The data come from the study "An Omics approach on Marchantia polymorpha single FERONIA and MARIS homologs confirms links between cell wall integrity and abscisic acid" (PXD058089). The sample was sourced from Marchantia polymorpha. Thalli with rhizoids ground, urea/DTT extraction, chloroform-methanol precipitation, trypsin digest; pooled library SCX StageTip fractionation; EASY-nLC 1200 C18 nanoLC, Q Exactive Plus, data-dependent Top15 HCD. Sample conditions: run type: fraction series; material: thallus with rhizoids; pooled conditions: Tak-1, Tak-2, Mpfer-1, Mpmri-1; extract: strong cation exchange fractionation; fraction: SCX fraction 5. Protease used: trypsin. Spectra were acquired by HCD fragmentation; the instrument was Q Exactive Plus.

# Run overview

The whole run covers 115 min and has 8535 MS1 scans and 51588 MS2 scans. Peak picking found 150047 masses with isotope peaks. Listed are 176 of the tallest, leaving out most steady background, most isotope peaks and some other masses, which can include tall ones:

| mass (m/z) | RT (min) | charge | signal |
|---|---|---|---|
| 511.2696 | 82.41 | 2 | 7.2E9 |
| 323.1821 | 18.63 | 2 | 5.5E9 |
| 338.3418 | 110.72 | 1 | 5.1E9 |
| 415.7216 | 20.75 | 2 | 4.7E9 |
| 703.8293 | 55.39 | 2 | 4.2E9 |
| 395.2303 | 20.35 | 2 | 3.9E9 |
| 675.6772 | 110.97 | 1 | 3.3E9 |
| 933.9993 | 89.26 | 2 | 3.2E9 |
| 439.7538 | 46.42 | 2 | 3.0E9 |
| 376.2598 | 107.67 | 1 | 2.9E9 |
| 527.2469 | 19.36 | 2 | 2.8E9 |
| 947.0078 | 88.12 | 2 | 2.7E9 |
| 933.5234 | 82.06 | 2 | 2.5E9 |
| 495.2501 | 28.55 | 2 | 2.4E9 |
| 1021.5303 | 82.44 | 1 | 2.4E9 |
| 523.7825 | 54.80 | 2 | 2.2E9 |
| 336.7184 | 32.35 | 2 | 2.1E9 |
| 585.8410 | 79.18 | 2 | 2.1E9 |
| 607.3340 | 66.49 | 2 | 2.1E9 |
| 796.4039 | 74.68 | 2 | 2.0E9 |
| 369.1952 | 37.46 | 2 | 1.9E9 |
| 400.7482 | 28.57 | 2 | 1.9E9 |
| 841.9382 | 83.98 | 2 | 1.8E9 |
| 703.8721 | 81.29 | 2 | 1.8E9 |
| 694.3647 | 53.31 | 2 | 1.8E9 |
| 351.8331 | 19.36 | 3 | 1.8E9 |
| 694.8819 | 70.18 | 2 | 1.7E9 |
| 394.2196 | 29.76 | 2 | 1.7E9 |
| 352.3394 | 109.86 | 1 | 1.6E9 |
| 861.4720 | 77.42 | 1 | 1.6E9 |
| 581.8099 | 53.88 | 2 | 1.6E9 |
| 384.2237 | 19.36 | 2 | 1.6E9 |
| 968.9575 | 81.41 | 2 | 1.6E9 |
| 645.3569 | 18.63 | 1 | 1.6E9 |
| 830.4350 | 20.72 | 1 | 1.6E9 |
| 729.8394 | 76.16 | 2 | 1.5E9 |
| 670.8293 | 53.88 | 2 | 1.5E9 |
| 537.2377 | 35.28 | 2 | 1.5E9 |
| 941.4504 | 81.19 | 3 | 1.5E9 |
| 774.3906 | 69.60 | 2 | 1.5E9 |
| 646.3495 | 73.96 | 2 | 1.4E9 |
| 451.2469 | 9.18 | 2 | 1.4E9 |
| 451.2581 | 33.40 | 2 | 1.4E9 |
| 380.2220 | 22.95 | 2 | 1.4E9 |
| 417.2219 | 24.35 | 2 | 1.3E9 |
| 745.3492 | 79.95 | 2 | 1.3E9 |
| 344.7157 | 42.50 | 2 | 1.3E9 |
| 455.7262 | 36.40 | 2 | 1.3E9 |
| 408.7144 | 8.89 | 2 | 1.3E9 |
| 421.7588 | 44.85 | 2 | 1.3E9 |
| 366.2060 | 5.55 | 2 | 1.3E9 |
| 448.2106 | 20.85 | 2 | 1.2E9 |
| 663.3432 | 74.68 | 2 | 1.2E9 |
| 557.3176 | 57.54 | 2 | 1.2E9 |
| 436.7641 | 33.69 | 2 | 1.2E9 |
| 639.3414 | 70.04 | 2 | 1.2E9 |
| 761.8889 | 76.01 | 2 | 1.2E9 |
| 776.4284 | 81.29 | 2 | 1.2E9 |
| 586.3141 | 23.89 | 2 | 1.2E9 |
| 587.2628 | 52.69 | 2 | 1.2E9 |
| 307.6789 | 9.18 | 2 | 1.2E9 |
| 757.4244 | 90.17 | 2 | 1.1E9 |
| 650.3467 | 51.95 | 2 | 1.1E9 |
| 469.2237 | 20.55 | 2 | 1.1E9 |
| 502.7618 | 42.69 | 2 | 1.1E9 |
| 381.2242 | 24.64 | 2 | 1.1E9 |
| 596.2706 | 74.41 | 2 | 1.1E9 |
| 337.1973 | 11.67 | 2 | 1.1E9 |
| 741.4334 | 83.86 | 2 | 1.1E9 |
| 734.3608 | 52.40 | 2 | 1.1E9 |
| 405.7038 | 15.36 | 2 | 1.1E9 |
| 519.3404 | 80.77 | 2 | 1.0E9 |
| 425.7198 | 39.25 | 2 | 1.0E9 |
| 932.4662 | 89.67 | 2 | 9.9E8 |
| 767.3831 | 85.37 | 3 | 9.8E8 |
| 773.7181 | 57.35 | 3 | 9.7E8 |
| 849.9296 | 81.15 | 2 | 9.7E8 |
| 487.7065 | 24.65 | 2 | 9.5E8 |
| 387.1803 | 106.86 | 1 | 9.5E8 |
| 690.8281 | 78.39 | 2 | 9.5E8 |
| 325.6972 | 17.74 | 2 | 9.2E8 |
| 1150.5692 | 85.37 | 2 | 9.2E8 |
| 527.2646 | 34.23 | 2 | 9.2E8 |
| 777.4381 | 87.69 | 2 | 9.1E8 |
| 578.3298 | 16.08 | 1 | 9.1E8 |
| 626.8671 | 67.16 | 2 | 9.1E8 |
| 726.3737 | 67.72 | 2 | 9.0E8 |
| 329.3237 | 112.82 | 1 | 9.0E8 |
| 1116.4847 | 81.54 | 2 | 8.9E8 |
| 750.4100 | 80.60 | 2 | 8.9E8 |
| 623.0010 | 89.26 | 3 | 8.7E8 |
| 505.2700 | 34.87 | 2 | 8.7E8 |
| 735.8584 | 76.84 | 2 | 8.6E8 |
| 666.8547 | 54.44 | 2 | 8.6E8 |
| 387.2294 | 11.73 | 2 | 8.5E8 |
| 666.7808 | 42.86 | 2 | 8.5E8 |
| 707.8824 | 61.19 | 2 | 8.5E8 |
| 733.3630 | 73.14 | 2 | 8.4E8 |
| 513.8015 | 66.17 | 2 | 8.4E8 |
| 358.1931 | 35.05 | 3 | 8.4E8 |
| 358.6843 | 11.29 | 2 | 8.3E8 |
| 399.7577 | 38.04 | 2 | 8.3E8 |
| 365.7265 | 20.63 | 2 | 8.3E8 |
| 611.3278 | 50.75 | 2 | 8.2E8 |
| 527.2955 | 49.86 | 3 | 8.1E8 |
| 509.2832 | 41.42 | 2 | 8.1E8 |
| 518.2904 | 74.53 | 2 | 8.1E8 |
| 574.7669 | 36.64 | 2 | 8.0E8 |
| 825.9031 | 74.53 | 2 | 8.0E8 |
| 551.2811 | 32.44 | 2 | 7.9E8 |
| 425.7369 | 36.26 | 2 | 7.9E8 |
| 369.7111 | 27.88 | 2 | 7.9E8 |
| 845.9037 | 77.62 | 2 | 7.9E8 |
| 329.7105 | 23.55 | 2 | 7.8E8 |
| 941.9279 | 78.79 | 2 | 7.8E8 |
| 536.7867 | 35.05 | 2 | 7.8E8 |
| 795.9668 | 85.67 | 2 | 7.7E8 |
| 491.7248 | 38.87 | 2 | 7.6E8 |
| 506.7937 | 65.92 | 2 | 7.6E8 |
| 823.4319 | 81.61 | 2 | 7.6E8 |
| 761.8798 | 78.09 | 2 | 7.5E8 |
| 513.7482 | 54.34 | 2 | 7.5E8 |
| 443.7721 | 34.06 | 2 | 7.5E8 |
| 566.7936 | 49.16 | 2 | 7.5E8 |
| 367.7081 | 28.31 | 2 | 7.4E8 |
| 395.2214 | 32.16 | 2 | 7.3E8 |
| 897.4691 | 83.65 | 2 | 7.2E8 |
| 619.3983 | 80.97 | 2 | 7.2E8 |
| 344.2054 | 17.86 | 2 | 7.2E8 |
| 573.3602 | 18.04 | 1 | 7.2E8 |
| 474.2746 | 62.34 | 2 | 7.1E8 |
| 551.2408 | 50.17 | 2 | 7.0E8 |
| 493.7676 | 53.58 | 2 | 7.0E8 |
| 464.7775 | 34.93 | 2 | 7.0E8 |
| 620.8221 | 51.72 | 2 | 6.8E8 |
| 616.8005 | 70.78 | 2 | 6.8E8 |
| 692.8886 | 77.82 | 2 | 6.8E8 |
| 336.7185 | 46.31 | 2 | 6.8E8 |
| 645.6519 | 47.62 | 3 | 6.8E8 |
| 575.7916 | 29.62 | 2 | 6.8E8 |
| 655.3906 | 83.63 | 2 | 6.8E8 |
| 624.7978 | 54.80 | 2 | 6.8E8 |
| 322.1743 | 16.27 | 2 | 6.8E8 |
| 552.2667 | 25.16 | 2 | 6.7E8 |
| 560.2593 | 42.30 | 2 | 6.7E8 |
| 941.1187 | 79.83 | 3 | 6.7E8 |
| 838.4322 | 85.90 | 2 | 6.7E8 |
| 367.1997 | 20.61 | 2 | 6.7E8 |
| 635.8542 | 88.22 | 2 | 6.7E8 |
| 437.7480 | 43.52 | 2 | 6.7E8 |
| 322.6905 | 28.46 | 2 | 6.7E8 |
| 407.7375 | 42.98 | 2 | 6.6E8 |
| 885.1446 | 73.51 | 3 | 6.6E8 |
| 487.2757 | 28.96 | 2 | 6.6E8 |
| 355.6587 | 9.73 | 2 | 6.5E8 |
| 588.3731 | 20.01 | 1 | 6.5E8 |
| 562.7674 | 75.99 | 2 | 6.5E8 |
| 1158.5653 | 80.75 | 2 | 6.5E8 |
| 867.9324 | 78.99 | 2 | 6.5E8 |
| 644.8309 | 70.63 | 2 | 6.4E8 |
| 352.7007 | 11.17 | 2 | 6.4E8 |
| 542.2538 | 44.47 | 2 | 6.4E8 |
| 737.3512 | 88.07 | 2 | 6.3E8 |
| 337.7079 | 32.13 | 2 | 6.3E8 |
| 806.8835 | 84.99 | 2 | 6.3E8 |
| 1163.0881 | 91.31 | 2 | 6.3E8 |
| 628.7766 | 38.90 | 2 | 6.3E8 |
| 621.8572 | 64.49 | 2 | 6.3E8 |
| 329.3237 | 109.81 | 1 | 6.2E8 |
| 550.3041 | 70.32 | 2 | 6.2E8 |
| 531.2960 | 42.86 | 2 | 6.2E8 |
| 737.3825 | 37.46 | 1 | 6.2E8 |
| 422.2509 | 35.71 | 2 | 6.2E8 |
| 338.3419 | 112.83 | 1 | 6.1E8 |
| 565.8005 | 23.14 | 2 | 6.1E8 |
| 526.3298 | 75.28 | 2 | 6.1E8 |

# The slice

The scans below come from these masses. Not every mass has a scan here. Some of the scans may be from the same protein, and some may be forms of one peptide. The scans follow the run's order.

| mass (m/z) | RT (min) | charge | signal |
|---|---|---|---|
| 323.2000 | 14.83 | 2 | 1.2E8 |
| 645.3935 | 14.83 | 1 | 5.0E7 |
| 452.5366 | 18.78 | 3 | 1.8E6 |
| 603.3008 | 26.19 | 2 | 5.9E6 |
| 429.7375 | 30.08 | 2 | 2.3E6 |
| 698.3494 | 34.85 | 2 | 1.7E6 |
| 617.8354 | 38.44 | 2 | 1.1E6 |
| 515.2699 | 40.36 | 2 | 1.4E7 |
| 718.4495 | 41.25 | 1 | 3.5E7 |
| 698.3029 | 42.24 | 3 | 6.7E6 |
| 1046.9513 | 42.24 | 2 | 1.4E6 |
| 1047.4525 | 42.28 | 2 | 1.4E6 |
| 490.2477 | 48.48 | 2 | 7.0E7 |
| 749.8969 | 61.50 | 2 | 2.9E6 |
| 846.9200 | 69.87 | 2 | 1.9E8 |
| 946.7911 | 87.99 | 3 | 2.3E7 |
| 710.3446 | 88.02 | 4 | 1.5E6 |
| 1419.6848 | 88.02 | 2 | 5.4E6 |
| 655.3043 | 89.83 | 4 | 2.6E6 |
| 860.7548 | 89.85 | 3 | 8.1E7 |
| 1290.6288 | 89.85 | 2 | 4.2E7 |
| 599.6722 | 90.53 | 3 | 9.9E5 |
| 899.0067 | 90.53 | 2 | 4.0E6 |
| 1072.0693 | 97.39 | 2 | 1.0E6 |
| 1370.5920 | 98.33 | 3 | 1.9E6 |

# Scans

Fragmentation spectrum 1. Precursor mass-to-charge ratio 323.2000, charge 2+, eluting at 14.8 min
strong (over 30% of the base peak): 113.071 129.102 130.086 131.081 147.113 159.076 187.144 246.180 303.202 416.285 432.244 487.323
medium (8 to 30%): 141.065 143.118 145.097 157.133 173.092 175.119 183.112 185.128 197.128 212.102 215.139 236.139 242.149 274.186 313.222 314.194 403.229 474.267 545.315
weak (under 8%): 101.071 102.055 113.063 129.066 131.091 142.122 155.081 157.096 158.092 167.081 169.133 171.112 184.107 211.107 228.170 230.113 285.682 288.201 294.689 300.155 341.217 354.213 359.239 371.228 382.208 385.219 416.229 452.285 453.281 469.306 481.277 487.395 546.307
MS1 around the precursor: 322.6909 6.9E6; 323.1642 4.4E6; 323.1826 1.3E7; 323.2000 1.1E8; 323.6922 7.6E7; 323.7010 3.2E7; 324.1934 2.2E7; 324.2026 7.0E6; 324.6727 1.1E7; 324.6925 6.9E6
Identified fragments: y1 +K (147.11), y2 +V (246.18), y3 +G (303.20), y4 +L (416.29), y5 +A (487.32), y6²⁺ +T (294.69), b2 +GT (159.08), b3 +A (230.11), y1-H2O (129.10), y1-NH3 (130.09), y2-H2O (228.17), y6-H2O²⁺ (285.68), b2-H2O (141.07), b3-H2O (212.10), b5-H2O (382.21), b6-H2O (481.28), a2 (131.08), precursor-H2O²⁺ (314.19), int. LG-CO (143.12), int. TA-CO (145.10), int. TA-H2O (155.08), int. GV (157.10), int. AL-CO (157.13), int. LG (171.11), int. TA (173.09), int. AL (185.13), int. ALG (242.15), int. ALGV (341.22), y1-NH3+i (131.09)
Match: GTALGVK, probability 95%
Source protein: Uncharacterized protein (AXG93_1793s1280, A0A176WJ48)

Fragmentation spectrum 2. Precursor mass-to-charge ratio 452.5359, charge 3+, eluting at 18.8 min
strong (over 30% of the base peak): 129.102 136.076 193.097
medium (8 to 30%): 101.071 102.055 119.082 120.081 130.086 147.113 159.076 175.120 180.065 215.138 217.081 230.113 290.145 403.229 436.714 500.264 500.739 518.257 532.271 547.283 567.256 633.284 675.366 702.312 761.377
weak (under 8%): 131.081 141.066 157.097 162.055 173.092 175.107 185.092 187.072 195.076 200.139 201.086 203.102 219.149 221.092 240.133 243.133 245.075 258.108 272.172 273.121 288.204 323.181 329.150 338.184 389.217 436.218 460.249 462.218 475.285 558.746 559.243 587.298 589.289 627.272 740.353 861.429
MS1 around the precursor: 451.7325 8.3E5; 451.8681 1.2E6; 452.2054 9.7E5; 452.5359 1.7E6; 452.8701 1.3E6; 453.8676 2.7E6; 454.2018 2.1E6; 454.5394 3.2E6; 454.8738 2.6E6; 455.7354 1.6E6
Identified fragments: y1 +R (175.12), y2 +D (290.15), y3 +V (389.22), y4 +E (518.26), y5 +D (633.28), y6 +K (761.38), y9²⁺ +DEQ (567.26), b2 +GY (221.09), y2-NH3 (273.12), y7-H2O²⁺ (436.22), y7-NH3²⁺ (436.71), y8-H2O²⁺ (500.74), y9-NH3²⁺ (558.75), a2 (193.10), int. DE-CO (217.08), int. EQ-CO (230.11), int. DE (245.08), int. EQ (258.11), Q immonium (101.07), E immonium (102.06), Y immonium (136.08), y9-NH3²⁺+i (559.24)
Match: GYDEQKDEVDR picked at isotope +2, probability 99%
Source protein: Uncharacterized protein (Mp_7g00530, A0AAF6BUS3)

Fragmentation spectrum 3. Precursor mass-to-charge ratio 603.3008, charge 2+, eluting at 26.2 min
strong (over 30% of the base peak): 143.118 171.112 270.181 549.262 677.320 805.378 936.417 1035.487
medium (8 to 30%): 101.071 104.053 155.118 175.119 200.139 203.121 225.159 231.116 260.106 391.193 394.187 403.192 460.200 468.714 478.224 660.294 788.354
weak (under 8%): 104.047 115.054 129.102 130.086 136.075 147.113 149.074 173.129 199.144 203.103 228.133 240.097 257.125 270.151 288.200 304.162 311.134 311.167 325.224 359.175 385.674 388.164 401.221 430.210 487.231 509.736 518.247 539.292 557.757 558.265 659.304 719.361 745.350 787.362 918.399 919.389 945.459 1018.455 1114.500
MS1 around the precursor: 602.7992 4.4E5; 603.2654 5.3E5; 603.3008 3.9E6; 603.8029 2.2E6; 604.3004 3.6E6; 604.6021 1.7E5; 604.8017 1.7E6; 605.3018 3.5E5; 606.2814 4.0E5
Identified fragments: y1 +R (175.12), y2 +E (304.16), y3 +S (391.19), y4 +S (478.22), y5 +A (549.26), y6 +Q (677.32), y7 +Q (805.38), y7²⁺ (403.19), y8 +M (936.42), y8²⁺ (468.71), y9 +V (1035.49), y9²⁺ (518.25), b2 +AV (171.11), b3 +V (270.18), b4 +M (401.22), y6-H2O (659.30), y6-NH3 (660.29), y7-H2O (787.36), y7-NH3 (788.35), y7-H2O²⁺ (394.19), y8-H2O (918.40), y8-NH3 (919.39), y8-NH3²⁺ (460.20), y9-NH3 (1018.46), y9-NH3²⁺ (509.74), a2 (143.12), int. VV (199.14), int. VM-CO (203.12), int. VM (231.12), int. QQ (257.13), int. MQ (260.11), int. VMQ (359.18), int. MQQ (388.16), int. VMQQ (487.23), Q immonium (101.07), M immonium (104.05)
Match: AVVMQQASSER, probability 99%
Source protein: Luc7-like protein 3 (AXG93_4542s1540, A0A176W202)

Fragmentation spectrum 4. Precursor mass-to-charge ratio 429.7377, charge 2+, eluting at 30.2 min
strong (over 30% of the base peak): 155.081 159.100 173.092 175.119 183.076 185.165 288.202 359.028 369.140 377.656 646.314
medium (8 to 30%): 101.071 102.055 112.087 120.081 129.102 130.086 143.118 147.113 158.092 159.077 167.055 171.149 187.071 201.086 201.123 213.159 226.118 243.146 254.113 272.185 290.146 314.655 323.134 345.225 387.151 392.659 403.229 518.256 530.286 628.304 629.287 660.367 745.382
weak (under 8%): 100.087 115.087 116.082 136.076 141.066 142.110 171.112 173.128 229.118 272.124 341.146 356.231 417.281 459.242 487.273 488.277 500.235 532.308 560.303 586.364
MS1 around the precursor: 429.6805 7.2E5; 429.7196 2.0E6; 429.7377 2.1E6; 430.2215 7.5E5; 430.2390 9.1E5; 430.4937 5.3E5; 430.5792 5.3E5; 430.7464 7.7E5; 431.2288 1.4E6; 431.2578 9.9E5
Identified fragments: y1 +R (175.12), y2 +D (290.15), y3 +L (403.23), y4 +D (518.26), y5 +Q (646.31), y6 +V (745.38), b2 +LV (213.16), y1-NH3 (158.09), y5-H2O (628.30), y5-NH3 (629.29), y5-H2O²⁺ (314.66), a2 (185.17), Q immonium (101.07), R-NH3 immonium (112.09)
Match: LVQDLDR, probability 98%
Source protein: Luc7-like protein 3 (AXG93_4542s1540, A0A176W202)

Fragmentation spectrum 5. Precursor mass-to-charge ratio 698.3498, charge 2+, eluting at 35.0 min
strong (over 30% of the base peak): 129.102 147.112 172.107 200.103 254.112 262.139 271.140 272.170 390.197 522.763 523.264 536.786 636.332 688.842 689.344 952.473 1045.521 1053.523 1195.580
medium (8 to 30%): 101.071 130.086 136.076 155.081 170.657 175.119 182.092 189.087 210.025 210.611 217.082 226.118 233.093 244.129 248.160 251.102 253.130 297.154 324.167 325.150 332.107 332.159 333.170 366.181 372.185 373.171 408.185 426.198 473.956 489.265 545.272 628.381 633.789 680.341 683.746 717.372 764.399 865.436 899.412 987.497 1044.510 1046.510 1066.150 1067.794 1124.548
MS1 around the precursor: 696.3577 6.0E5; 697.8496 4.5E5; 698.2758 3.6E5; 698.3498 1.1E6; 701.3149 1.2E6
Identified fragments: y1 +K (147.11), y2 +D (262.14), y3 +Q (390.20), y4 +V (489.27), y5 +F (636.33), y6 +Q (764.40), y7 +T (865.44), y8 +S (952.47), y9 +T (1053.52), y10 +A (1124.55), y11 +A (1195.58), b2 +QA (200.10), b3 +A (271.14), y1-H2O (129.10), y1-NH3 (130.09), y2-H2O (244.13), y3-H2O (372.19), y3-NH3 (373.17), b2-H2O (182.09), b3-H2O (253.13), b3-NH3 (254.11), b4-H2O (324.17), b4-NH3 (325.15), b5-NH3 (426.20), b10-H2O (987.50), a1 (101.07), a2 (172.11), precursor-H2O²⁺ (688.84), precursor-NH3²⁺ (689.34), int. TS (189.09)
Match: QAAATSTQFVQDK picked at isotope +1, probability 99%
Source protein: Uncharacterized protein (AXG93_1793s1280, A0A176WJ48)

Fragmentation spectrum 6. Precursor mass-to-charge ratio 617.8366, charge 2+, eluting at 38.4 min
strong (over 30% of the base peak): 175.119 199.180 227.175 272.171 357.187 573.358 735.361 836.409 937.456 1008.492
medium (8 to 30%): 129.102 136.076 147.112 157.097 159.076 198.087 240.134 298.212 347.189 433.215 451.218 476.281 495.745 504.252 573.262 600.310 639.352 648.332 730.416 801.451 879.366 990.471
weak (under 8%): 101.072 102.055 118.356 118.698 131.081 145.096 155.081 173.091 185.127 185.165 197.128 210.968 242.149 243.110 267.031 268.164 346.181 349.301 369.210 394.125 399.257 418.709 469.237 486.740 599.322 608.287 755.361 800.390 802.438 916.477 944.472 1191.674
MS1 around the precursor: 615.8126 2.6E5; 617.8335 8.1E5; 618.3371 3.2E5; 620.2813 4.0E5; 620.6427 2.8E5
Identified fragments: y1 +R (175.12), y4 +TTV (476.28), y6 +GD (648.33), y7 +S (735.36), y8 +T (836.41), y8²⁺ (418.71), y9 +T (937.46), y9²⁺ (469.24), y10 +A (1008.49), b2 +LL (227.18), b3 +A (298.21), b4 +T (399.26), y10-H2O²⁺ (495.75), a2 (199.18), int. AT-CO (145.10), int. AT-H2O (155.08), int. AT (173.09), int. LA (185.13)
Match: LLATTSGDTTVR, probability 99%
Source protein: RING-type domain-containing protein (AXG93_209s1200, A0A176VJ12)

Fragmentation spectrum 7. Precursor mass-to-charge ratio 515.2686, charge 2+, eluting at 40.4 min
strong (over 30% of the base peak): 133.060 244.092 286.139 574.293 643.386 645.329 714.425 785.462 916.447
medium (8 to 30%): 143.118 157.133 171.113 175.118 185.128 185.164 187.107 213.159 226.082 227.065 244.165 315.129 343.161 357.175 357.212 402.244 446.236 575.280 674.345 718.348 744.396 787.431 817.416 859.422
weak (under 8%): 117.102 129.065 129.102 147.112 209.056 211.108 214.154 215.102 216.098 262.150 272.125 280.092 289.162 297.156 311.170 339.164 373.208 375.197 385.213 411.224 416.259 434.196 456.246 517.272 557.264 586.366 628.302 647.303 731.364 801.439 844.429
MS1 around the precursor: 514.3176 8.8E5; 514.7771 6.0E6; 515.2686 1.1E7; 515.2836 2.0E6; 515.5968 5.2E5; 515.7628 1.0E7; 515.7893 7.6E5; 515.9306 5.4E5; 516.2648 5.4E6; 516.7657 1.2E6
Identified fragments: y1 +R (175.12), y2 +N (289.16), y3 +I (402.24), y4 +D (517.27), y5 +G (574.29), y6 +A (645.33), y7 +V (744.40), y8 +D (859.42), y9 +G (916.45), b2 +LG (171.11), b3 +D (286.14), b4 +V (385.21), b5 +A (456.25), b7 +GD (628.30), y5-NH3 (557.26), a2 (143.12), a4 (357.21), int. GDV (272.13), int. DIN (343.16)
Match: LGDVAGDINR, probability 99%
Source protein: Uncharacterized protein (Mp_7g00530, A0AAF6BUS3)
Another precursor seems to contribute: ENIVEAAER (2+, m/z 515.76): b2 (244.09), b3 (357.18), y3 (375.20), y4 (446.24), y5 (575.28), y6 (674.35), y7 (787.43)

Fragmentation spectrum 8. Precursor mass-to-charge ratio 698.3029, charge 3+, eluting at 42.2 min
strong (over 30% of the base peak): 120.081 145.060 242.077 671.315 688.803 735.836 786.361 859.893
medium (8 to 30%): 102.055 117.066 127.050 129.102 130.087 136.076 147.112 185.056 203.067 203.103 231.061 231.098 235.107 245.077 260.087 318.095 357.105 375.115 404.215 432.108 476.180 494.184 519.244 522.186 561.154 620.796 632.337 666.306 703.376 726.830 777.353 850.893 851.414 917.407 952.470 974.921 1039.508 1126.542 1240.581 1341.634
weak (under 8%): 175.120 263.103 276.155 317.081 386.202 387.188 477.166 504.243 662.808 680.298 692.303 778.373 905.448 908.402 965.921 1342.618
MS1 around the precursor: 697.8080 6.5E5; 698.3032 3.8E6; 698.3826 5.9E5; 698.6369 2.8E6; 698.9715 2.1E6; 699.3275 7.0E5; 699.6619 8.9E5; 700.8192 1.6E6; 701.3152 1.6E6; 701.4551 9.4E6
Identified fragments: y1 +K (147.11), y2 +E (276.16), y3 +Q (404.22), y4 +D (519.24), y5 +F (666.31), y7 +GK (851.41), y8 +T (952.47), y9 +S (1039.51), y10 +S (1126.54), y11 +N (1240.58), y11²⁺ (620.80), y12 +T (1341.63), y12²⁺ (671.32), y13²⁺ +E (735.84), y14²⁺ +T (786.36), y15²⁺ +F (859.89), y16²⁺ +D (917.41), y17²⁺ +D (974.92), b2 +GS (145.06), b3 +D (260.09), b4 +D (375.12), b5 +F (522.19), y1-H2O (129.10), y1-NH3 (130.09), y3-H2O (386.20), y3-NH3 (387.19), y12-NH3²⁺ (662.81), y13-H2O²⁺ (726.83), y14-H2O²⁺ (777.35), y15-H2O²⁺ (850.89), y16-H2O²⁺ (908.40), y17-H2O²⁺ (965.92), b2-H2O (127.05), b3-H2O (242.08), b4-H2O (357.11), a2 (117.07), a5 (494.18), precursor-H2O³⁺ (692.30), int. SD-H2O (185.06), int. SD (203.07), int. TE-CO (203.10), int. DD (231.06), int. TE (231.10), int. DF-CO (235.11), int. DF (263.10), int. SDD (318.10), E immonium (102.06), F immonium (120.08)
Match: GSDDFTETNSSTGKFDQEK, probability 99%
Source protein: Uncharacterized protein (Mp_7g00530, A0AAF6BUS3)

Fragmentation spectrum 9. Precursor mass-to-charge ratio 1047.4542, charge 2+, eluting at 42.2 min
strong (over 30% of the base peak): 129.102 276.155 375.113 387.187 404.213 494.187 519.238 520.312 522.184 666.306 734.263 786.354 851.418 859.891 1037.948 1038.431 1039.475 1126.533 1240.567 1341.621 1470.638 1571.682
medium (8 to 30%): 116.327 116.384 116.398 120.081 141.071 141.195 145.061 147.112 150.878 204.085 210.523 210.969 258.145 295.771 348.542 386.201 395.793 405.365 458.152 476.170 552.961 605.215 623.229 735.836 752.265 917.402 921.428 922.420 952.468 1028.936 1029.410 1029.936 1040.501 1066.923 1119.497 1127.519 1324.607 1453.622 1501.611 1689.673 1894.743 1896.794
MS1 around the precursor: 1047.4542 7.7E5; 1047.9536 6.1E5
Identified fragments: y1 +K (147.11), y2 +E (276.16), y3 +Q (404.21), y4 +D (519.24), y5 +F (666.31), y7 +GK (851.42), y8 +T (952.47), y10 +SS (1126.53), y11 +N (1240.57), y12 +T (1341.62), y13²⁺ +E (735.84), y14²⁺ +T (786.35), y15²⁺ +F (859.89), y16²⁺ +D (917.40), b2 +GS (145.06), b4 +DD (375.11), b5 +F (522.18), b6 +T (623.23), b7 +E (752.27), b16 (1689.67), y1-H2O (129.10), y2-H2O (258.15), y3-H2O (386.20), y3-NH3 (387.19), y12-NH3 (1324.61), y13-NH3 (1453.62), b6-H2O (605.22), b7-H2O (734.26), a5 (494.19), precursor-H2O²⁺ (1037.95), precursor-NH3²⁺ (1038.43), F immonium (120.08)
Match: GSDDFTETNSSTGKFDQEK picked at isotope +1, probability 99%
Source protein: Uncharacterized protein (Mp_7g00530, A0AAF6BUS3)

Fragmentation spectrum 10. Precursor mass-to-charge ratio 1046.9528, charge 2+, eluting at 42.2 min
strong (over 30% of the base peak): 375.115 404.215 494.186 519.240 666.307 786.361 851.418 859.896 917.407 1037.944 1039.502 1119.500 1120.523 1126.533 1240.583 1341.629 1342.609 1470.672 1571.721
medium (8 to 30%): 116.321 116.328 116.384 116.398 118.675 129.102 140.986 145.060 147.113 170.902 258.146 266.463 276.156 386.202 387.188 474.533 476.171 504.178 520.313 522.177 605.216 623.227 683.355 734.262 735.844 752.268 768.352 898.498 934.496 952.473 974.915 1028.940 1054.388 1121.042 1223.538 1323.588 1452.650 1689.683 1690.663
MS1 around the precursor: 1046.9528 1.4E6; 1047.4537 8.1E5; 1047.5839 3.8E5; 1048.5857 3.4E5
Same neutral mass as scan 8, at another charge and at about the same time. The peaks in common include scan 8's y10, y11, y12, y13²⁺, y14²⁺, y15²⁺, y16²⁺ and y17²⁺.
Identified fragments: y1 +K (147.11), y2 +E (276.16), y3 +Q (404.22), y4 +D (519.24), y5 +F (666.31), y7 +GK (851.42), y8 +T (952.47), y9 +S (1039.50), y10 +S (1126.53), y11 +N (1240.58), y12 +T (1341.63), y13 +E (1470.67), y13²⁺ (735.84), y14 +T (1571.72), y14²⁺ (786.36), y15²⁺ +F (859.90), y16²⁺ +D (917.41), y17²⁺ +D (974.92), b2 +GS (145.06), b4 +DD (375.12), b5 +F (522.18), b6 +T (623.23), b7 +E (752.27), b10 +TNS (1054.39), b16 (1689.68), y1-H2O (129.10), y2-H2O (258.15), y3-H2O (386.20), y3-NH3 (387.19), y11-NH3 (1223.54), y13-H2O (1452.65), b5-H2O (504.18), b6-H2O (605.22), b7-H2O (734.26), a5 (494.19), precursor-H2O²⁺ (1037.94)
Match: GSDDFTETNSSTGKFDQEK, probability 99%
Source protein: Uncharacterized protein (Mp_7g00530, A0AAF6BUS3)

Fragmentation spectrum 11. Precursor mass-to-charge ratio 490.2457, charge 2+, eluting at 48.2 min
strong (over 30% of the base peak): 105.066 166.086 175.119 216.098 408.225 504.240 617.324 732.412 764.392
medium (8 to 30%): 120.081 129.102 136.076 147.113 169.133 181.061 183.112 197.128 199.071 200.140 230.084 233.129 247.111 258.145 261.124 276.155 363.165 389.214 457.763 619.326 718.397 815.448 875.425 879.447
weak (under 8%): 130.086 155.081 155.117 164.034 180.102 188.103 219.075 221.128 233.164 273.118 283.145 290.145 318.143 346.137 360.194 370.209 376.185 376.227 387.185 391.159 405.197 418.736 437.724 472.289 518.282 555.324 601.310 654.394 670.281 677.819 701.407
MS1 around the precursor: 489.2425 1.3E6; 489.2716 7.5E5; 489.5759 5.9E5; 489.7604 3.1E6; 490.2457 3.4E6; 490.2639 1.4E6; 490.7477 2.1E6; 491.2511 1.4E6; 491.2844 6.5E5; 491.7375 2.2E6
Identified fragments: y1 +R (175.12), y2 +D (290.15), y3 +V (389.21), y4 +D (504.24), y5 +I (617.32), y6 +F (764.39), b2 +SQ (216.10), b3 +F (363.17), y2-NH3 (273.12), y7-NH3 (875.43), y7-H2O²⁺ (437.72), b2-NH3 (199.07), b3-NH3 (346.14), a2 (188.10), int. FID (376.19), F immonium (120.08)
Match: SQFIDVDR, probability 99%
Source protein: Uncharacterized protein (Mp_7g00530, A0AAF6BUS3)
Another precursor seems to contribute: VM[+15.9949]LTLEEK (2+, m/z 489.76): y1 (147.11), b2 (247.11), y2 (276.16), b3 (360.19), y3 (405.20), y4 (518.28), y5 (619.33), y6 (732.41), y7 (879.45)

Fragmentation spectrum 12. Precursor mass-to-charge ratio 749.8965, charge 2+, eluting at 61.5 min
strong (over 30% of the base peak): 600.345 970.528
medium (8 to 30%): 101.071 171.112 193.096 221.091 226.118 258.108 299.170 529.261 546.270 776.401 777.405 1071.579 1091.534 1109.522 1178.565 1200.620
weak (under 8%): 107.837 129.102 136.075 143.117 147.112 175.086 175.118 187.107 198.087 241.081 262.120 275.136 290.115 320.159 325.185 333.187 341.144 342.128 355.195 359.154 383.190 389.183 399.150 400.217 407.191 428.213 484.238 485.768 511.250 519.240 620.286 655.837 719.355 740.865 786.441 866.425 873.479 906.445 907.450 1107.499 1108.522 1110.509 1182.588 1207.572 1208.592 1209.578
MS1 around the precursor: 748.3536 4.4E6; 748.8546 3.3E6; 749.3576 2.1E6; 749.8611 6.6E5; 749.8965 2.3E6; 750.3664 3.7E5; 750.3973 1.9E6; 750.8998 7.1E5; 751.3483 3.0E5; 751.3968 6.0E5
Identified fragments: y1 +R (175.12), y3 +GT (333.19), y6 +PGI (600.35), y8 +SV (786.44), y9 +S (873.48), y10 +P (970.53), y10²⁺ (485.77), y11 +T (1071.58), y12 +E (1200.62), b2 +GL (171.11), b3 +Q (299.17), b4 +E (428.21), b5 +T (529.26), y13-H2O²⁺ (655.84), b5-H2O (511.25), a2 (143.12), a4 (400.22), int. SV (187.11), int. QE (258.11), int. PGIG (325.19), int. QET-H2O (341.14), int. QET (359.15), Q immonium (101.07)
Match: GLQETPSSVPGIGTR, probability 99%
Source protein: BHLH domain-containing protein (AXG93_723s1170, A0A176VEA5)

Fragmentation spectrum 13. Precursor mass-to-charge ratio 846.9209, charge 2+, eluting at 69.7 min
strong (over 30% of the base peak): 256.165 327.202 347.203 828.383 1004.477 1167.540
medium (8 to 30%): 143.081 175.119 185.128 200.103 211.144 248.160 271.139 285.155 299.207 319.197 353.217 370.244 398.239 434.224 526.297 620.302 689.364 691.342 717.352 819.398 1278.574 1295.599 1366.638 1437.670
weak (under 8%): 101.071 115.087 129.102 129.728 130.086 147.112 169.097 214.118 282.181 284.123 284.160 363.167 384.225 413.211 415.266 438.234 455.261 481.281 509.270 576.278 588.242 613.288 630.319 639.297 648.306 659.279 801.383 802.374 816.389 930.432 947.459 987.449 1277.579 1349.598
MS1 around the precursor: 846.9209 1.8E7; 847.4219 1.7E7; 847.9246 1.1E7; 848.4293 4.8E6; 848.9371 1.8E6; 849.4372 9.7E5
Identified fragments: y1 +K (147.11), y2 +T (248.16), y3 +A (319.20), y4 +D (434.22), y5 +W (620.30), y6 +A (691.34), y7 +Q (819.40), y8 +Q (947.46), y9 +G (1004.48), y10 +Y (1167.54), y11 +Q (1295.60), y11²⁺ (648.31), y12 +A (1366.64), y13 +A (1437.67), b2 +AA (143.08), b3 +L (256.17), b4 +A (327.20), b5 +A (398.24), b6 +Q (526.30), b7 +Y (689.36), y1-H2O (129.10), y1-NH3 (130.09), y7-H2O (801.38), y7-NH3 (802.37), y8-NH3 (930.43), y9-NH3 (987.45), y11-H2O (1277.58), y11-NH3 (1278.57), y11-H2O²⁺ (639.30), y12-NH3 (1349.60), b6-NH3 (509.27), a2 (115.09), a4 (299.21), a5 (370.24), int. AL (185.13), int. AQ (200.10), int. AAQ (271.14), int. AQY (363.17), int. LAAQ (384.23), Q immonium (101.07)
Match: AALAAQYGQQAWDATK, probability 99%
Source protein: Uncharacterized protein (AXG93_1793s1280, A0A176WJ48)

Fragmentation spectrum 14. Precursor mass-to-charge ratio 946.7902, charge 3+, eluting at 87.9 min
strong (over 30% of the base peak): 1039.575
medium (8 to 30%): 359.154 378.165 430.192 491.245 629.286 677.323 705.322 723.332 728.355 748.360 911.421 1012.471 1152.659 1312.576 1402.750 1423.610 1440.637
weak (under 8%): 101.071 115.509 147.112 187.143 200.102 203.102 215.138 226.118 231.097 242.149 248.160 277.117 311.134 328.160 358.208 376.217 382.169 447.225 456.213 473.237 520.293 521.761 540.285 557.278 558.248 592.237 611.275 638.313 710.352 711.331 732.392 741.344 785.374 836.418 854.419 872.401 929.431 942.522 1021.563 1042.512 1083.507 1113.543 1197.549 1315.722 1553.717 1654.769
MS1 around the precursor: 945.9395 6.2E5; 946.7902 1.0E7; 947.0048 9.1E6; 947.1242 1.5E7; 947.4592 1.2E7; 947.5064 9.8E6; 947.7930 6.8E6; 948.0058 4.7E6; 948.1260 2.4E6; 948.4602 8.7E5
Identified fragments: y1 +K (147.11), y2 +T (248.16), y3 +Q (376.22), y4 +D (491.25), y5 +W (677.32), y6 +A (748.36), y7 +Y (911.42), y7²⁺ (456.21), y8 +T (1012.47), y9 +A (1083.51), y10 +N (1197.55), y11 +D (1312.58), y12 +Q (1440.64), y13 +I (1553.72), y14 +T (1654.77), b2 +TE (231.10), b3 +Q (359.15), b4 +A (430.19), b5 +Q (558.25), b6 +A (629.29), b7 +V (728.36), b8 +G (785.37), b9 +S (872.40), b10 +G (929.43), b11 +I (1042.51), b12 +A (1113.54), y3-H2O (358.21), y4-H2O (473.24), y12-NH3 (1423.61), b6-H2O (611.28), b7-NH3 (711.33), a2 (203.10), int. TI-CO (187.14), int. QA (200.10), int. TI (215.14), int. IQ (242.15), int. QAQ (328.16), Q immonium (101.07)
Match: TEQAQAVGSGIAATIQDNATYAWDQTK, probability 99%
Source protein: Uncharacterized protein (AXG93_1793s1280, A0A176WJ48)
Another precursor seems to contribute: FETLSYLPPLSQDALAK (2+, m/z 947.00): b2 (277.12), b3 (378.17), b6 (741.34), y9 (942.52), y10 (1039.58), y11 (1152.66), y12 (1315.72), y13 (1402.75)

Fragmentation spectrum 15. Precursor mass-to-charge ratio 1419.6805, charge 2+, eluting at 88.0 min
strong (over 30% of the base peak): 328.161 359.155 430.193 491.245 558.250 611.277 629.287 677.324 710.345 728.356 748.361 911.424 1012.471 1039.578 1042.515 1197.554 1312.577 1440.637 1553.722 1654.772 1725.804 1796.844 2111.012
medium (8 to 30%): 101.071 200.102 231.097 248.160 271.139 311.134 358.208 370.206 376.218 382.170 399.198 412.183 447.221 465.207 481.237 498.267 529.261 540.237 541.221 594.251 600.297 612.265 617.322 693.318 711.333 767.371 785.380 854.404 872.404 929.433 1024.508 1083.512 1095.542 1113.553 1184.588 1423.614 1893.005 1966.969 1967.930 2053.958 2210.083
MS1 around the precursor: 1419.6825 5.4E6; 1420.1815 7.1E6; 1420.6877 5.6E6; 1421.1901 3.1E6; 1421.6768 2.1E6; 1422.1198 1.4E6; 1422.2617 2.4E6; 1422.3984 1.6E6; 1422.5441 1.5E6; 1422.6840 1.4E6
The same neutral mass as scan 14, at another charge and at about the same time. Recurring here: scan 14's y7, y8, y9, y10, y11, y12, y13 and y14.
Identified fragments: y2 +TK (248.16), y3 +Q (376.22), y4 +D (491.25), y5 +W (677.32), y6 +A (748.36), y7 +Y (911.42), y8 +T (1012.47), y9 +A (1083.51), y10 +N (1197.55), y11 +D (1312.58), y12 +Q (1440.64), y13 +I (1553.72), y14 +T (1654.77), y15 +A (1725.80), y16 +A (1796.84), y20 (2111.01), y21 +V (2210.08), b2 +TE (231.10), b3 +Q (359.16), b4 +A (430.19), b5 +Q (558.25), b6 +A (629.29), b7 +V (728.36), b8 +G (785.38), b9 +S (872.40), b10 +G (929.43), b11 +I (1042.52), b12 +A (1113.55), b13 +A (1184.59), y3-H2O (358.21), y12-NH3 (1423.61), b4-H2O (412.18), b5-H2O (540.24), b5-NH3 (541.22), b6-H2O (611.28), b6-NH3 (612.27), b7-H2O (710.35), b7-NH3 (711.33), b8-H2O (767.37), b9-H2O (854.40), b11-H2O (1024.51), b12-H2O (1095.54), int. QA (200.10), int. AQA (271.14), int. QAQ (328.16), int. AQAV (370.21), int. QAQA (399.20), Q immonium (101.07)
Match: TEQAQAVGSGIAATIQDNATYAWDQTK, probability 99%
Source protein: Uncharacterized protein (AXG93_1793s1280, A0A176WJ48)

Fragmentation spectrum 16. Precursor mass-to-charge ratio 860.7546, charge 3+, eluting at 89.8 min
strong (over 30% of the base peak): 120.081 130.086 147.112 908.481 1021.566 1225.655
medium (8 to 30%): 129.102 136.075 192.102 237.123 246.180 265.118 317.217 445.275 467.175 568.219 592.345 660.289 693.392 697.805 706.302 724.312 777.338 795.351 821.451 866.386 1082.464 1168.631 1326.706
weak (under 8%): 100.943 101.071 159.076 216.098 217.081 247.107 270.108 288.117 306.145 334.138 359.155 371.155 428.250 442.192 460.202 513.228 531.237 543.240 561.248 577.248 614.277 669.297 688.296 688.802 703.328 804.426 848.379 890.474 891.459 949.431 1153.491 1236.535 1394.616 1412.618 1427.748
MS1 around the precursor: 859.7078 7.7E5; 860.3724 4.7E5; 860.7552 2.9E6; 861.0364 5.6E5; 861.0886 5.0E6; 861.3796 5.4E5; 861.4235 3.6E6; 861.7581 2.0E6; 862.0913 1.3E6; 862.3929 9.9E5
Identified fragments: y1 +K (147.11), y2 +V (246.18), y3 +A (317.22), y4 +Q (445.28), y5 +F (592.35), y6 +T (693.39), y7 +Q (821.45), y8 +S (908.48), y9 +L (1021.57), y10 +F (1168.63), y11 +G (1225.66), y12 +T (1326.71), y13 +T (1427.75), b2 +YT (265.12), b4 +SD (467.18), b5 +T (568.22), b7 +GV (724.31), b8 +A (795.35), b9 +A (866.39), b11 +TD (1082.46), b12 +A (1153.49), b15 +TTG (1412.62), y1-H2O (129.10), y1-NH3 (130.09), y4-NH3 (428.25), y7-NH3 (804.43), y8-H2O (890.47), y8-NH3 (891.46), b2-H2O (247.11), b3-H2O (334.14), b7-H2O (706.30), b8-H2O (777.34), b9-H2O (848.38), b10-H2O (949.43), b13-H2O (1236.54), a2 (237.12), int. TG (159.08), int. SQ (216.10), int. DT (217.08), int. ATD-H2O (270.11), int. ATD (288.12), int. TGF (306.15), int. AATD (359.16), Q immonium (101.07), F immonium (120.08), Y immonium (136.08)
Match: YTSDTGVAATDATTGFLSQTFQAVK, probability 99%
Source protein: Uncharacterized protein (AXG93_1793s1280, A0A176WJ48)

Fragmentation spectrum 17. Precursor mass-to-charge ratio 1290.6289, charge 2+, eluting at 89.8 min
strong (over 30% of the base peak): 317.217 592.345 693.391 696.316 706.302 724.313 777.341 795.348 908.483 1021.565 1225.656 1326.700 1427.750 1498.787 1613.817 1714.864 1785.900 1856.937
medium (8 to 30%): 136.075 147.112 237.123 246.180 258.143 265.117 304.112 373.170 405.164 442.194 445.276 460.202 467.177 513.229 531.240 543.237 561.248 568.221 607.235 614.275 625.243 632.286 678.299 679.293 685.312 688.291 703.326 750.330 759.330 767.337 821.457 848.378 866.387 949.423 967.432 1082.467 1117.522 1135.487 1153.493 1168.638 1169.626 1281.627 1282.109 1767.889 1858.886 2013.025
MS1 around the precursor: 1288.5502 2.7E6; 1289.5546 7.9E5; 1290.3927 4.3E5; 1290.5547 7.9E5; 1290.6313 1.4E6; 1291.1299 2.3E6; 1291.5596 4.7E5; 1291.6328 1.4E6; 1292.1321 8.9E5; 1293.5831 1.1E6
Same neutral mass as scan 16, in a different charge state and at about the same time. The peaks in common include that scan's y6, y7, y8, y9, y10, y11, y12 and y13.
Identified fragments: y1 +K (147.11), y2 +V (246.18), y3 +A (317.22), y4 +Q (445.28), y5 +F (592.35), y6 +T (693.39), y7 +Q (821.46), y8 +S (908.48), y9 +L (1021.57), y10 +F (1168.64), y11 +G (1225.66), y12 +T (1326.70), y13 +T (1427.75), y14 +A (1498.79), y15 +D (1613.82), y16 +T (1714.86), y17 +A (1785.90), y18 +A (1856.94), y20 +GV (2013.03), b2 +YT (265.12), b4 +SD (467.18), b5 +T (568.22), b6 +G (625.24), b7 +V (724.31), b8 +A (795.35), b9 +A (866.39), b10 +T (967.43), b11 +D (1082.47), b12 +A (1153.49), y17-H2O (1767.89), b6-H2O (607.24), b7-H2O (706.30), b8-H2O (777.34), b9-H2O (848.38), b10-H2O (949.42), b12-H2O (1135.49), a2 (237.12), a7 (696.32), precursor-H2O²⁺ (1281.63), precursor-NH3²⁺ (1282.11), int. TGV (258.14), int. TSD (304.11), int. DTGV (373.17), int. TSDT (405.16), Y immonium (136.08)
Match: YTSDTGVAATDATTGFLSQTFQAVK, probability 99%
Source protein: Uncharacterized protein (AXG93_1793s1280, A0A176WJ48)

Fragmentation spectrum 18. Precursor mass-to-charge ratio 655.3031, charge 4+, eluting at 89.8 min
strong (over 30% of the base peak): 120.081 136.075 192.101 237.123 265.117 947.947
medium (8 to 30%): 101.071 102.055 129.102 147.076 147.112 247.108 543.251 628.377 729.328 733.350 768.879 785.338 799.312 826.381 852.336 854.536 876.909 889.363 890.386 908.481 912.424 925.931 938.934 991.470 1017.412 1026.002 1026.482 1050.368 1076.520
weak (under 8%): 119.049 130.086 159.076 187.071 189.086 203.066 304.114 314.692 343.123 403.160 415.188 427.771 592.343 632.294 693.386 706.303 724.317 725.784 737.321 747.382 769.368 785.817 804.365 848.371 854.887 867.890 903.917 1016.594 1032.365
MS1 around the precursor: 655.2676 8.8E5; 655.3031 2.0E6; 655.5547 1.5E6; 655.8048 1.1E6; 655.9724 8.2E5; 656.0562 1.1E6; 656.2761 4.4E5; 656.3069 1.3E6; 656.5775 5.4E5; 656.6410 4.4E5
Identified fragments: -
Match: no confident match

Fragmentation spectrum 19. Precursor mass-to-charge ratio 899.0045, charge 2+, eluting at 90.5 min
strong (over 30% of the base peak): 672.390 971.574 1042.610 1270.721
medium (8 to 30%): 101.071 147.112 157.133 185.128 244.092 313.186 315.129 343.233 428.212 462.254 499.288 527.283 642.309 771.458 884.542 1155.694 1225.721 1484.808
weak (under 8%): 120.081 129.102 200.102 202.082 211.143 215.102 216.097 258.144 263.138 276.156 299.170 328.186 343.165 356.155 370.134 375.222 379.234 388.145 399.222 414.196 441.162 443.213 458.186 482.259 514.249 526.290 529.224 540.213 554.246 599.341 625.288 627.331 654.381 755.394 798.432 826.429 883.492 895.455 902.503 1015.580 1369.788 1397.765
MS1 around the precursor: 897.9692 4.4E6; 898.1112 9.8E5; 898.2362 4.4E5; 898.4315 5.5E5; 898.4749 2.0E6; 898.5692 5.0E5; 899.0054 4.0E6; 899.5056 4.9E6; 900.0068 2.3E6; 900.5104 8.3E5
Identified fragments: y1 +K (147.11), y2 +E (276.16), y3 +V (375.22), y4 +S (462.25), y6 +PI (672.39), y7 +V (771.46), y8 +L (884.54), y9 +S (971.57), y10 +A (1042.61), y11 +L (1155.69), y12 +D (1270.72), y13 +V (1369.79), y14 +D (1484.81), b2 +LA (185.13), b3 +Q (313.19), b4 +D (428.21), b5 +V (527.28), b6 +D (642.31), b7 +L (755.39), b8 +A (826.43), y1-H2O (129.10), y2-H2O (258.14), y6-H2O (654.38), y15-NH3²⁺ (798.43), b9-H2O (895.46), a2 (157.13), a5 (499.29), int. AQ (200.10), int. PI (211.14), int. DV (215.10), int. QD-CO (216.10), int. QD (244.09), int. AQD (315.13), int. VDL (328.19), int. VDLA (399.22), int. AQDV (414.20), int. DVDL (443.21), int. QDVD (458.19), Q immonium (101.07)
Match: LAQDVDLASLVPISVEK, probability 99%
Source protein: Luc7-like protein 3 (AXG93_4542s1540, A0A176W202)

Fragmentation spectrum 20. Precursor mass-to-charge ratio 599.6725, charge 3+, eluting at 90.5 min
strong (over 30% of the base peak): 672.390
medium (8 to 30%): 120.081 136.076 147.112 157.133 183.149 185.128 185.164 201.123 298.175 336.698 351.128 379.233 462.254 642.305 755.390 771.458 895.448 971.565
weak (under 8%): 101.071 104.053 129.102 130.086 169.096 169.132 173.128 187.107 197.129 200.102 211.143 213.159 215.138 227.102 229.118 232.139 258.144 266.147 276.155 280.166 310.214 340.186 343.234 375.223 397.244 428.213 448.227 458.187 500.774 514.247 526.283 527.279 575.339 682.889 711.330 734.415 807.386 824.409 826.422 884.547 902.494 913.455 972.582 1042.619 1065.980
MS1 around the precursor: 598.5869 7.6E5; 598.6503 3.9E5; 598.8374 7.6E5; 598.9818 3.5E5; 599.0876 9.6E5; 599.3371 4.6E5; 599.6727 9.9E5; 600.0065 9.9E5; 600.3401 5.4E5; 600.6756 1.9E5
Same neutral mass as scan 19, at another charge and at about the same time. Shared peaks include scan 19's y2, y3, y4, y6, y7, y8, y9 and y10.
Identified fragments: y1 +K (147.11), y2 +E (276.16), y3 +V (375.22), y4 +S (462.25), y5 +I (575.34), y6 +P (672.39), y6²⁺ (336.70), y7 +V (771.46), y8 +L (884.55), y9 +S (971.57), y10 +A (1042.62), b2 +LA (185.13), b4 +QD (428.21), b5 +V (527.28), b6 +D (642.31), b7 +L (755.39), b8 +A (826.42), b9 +S (913.46), y1-H2O (129.10), y1-NH3 (130.09), y2-H2O (258.14), b9-H2O (895.45), a2 (157.13), int. SV-H2O (169.10), int. VP-CO (169.13), int. SL-CO (173.13), int. PI-CO (183.15), int. LV-CO (185.16), int. SV (187.11), int. VP (197.13), int. AQ (200.10), int. SL (201.12), int. PI (211.14), int. LV (213.16), int. DL (229.12), int. PIS-H2O (280.17), int. PIS (298.18), int. LVP (310.21), int. SLVP (397.24), int. QDVD (458.19), int. PISVE (526.28), Q immonium (101.07)
Match: LAQDVDLASLVPISVEK, probability 99%
Source protein: Luc7-like protein 3 (AXG93_4542s1540, A0A176W202)

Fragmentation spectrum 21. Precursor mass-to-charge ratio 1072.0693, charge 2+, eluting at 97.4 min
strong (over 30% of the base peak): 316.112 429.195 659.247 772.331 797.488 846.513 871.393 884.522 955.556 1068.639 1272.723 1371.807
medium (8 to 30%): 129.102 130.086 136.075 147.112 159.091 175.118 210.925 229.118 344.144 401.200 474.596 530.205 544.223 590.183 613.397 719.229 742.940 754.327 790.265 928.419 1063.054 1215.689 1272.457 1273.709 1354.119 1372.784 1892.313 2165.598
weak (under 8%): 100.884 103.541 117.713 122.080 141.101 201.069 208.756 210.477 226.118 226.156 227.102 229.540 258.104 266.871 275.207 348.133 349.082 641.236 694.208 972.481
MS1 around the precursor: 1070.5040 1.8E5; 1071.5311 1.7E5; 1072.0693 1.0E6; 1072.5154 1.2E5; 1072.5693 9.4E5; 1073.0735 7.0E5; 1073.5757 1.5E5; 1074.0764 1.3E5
Identified fragments: y1 +K (147.11), y2 +K (275.21), y5 +PQL (613.40), y7 +PS (797.49), y8 +S (884.52), y9 +A (955.56), y10 +L (1068.64), y11 +F (1215.69), y12 +G (1272.72), y13 +V (1371.81), y14²⁺ +L (742.94), b3 +[+42.0106]-SAD (316.11), b4 +L (429.20), b5 +D (544.22), b6 +D (659.25), b7 +L (772.33), b8 +V (871.39), b9 +G (928.42), y1-H2O (129.10), y1-NH3 (130.09), b6-H2O (641.24), b7-H2O (754.33), a4 (401.20), precursor-H2O²⁺ (1063.05), int. PQ (226.12), int. DL (229.12), int. DLD (344.14)
Match: [+42.0106]-SADLDDLVGFLASPSPQLKK, probability 99%
Source protein: Protein HGH1 homolog (AXG93_421s1130, A0A176VKY6)

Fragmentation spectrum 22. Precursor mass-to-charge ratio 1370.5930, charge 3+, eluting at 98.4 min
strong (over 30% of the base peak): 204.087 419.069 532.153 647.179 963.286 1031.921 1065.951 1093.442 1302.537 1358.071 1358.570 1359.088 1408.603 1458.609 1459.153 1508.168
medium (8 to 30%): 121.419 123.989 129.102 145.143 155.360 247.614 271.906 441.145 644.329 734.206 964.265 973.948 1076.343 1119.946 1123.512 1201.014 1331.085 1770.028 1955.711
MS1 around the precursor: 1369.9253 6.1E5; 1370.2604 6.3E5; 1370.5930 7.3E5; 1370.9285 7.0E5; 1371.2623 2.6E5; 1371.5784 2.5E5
Identified fragments: -
Match: none found

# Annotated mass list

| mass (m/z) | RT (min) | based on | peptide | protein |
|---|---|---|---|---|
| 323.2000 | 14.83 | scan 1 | GTALGVK | Uncharacterized protein (A0A176WJ48) |
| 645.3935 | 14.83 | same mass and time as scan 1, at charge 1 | GTALGVK | Uncharacterized protein (A0A176WJ48) |
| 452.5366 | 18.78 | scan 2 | GYDEQKDEVDR picked at isotope +2 | Uncharacterized protein (A0AAF6BUS3) |
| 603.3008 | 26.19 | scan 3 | AVVMQQASSER | Luc7-like protein 3 (A0A176W202) |
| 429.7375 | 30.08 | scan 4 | LVQDLDR | Luc7-like protein 3 (A0A176W202) |
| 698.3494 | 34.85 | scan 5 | QAAATSTQFVQDK picked at isotope +1 | Uncharacterized protein (A0A176WJ48) |
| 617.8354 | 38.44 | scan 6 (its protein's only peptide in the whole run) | LLATTSGDTTVR | RING-type domain-containing protein (A0A176VJ12) (rests on one peptide) |
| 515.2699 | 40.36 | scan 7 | LGDVAGDINR | Uncharacterized protein (A0AAF6BUS3) |
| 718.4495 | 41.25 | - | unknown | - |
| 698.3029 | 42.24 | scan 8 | GSDDFTETNSSTGKFDQEK | Uncharacterized protein (A0AAF6BUS3) |
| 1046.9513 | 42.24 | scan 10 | GSDDFTETNSSTGKFDQEK | Uncharacterized protein (A0AAF6BUS3) |
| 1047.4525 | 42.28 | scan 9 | GSDDFTETNSSTGKFDQEK picked at isotope +1 | Uncharacterized protein (A0AAF6BUS3) |
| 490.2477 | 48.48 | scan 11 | SQFIDVDR | Uncharacterized protein (A0AAF6BUS3) |
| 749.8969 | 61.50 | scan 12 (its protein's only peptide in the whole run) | GLQETPSSVPGIGTR | BHLH domain-containing protein (A0A176VEA5) (rests on one peptide) |
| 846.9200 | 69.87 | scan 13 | AALAAQYGQQAWDATK | Uncharacterized protein (A0A176WJ48) |
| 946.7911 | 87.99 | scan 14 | TEQAQAVGSGIAATIQDNATYAWDQTK | Uncharacterized protein (A0A176WJ48) |
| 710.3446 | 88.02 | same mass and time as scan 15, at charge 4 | TEQAQAVGSGIAATIQDNATYAWDQTK | Uncharacterized protein (A0A176WJ48) |
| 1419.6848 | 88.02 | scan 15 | TEQAQAVGSGIAATIQDNATYAWDQTK | Uncharacterized protein (A0A176WJ48) |
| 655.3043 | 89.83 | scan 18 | unknown | - |
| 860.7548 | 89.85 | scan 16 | YTSDTGVAATDATTGFLSQTFQAVK | Uncharacterized protein (A0A176WJ48) |
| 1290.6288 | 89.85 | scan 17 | YTSDTGVAATDATTGFLSQTFQAVK | Uncharacterized protein (A0A176WJ48) |
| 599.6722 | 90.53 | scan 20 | LAQDVDLASLVPISVEK | Luc7-like protein 3 (A0A176W202) |
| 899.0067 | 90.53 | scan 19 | LAQDVDLASLVPISVEK | Luc7-like protein 3 (A0A176W202) |
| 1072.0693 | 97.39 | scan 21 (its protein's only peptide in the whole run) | [+42.0106]-SADLDDLVGFLASPSPQLKK | Protein HGH1 homolog (A0A176VKY6) (rests on one peptide) |
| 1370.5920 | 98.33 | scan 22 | unknown | - |

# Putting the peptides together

- Scans 1, 5, 13, 14, 15, 16 and 17: 5 peptides of Uncharacterized protein (AXG93_1793s1280, A0A176WJ48). These scans cover residues 15-70 and 112-143 of its 156 residues.
- Scans 2, 7, 8, 9, 10 and 11: 4 peptides of Uncharacterized protein (Mp_7g00530, A0AAF6BUS3). These scans cover residues 79-97, 391-409 and 442-451 of its 462 residues.
- Scans 3, 4, 19 and 20: 3 peptides of Luc7-like protein 3 (AXG93_4542s1540, A0A176W202). These scans cover residues 97-103, 112-128 and 173-183 of its 392 residues.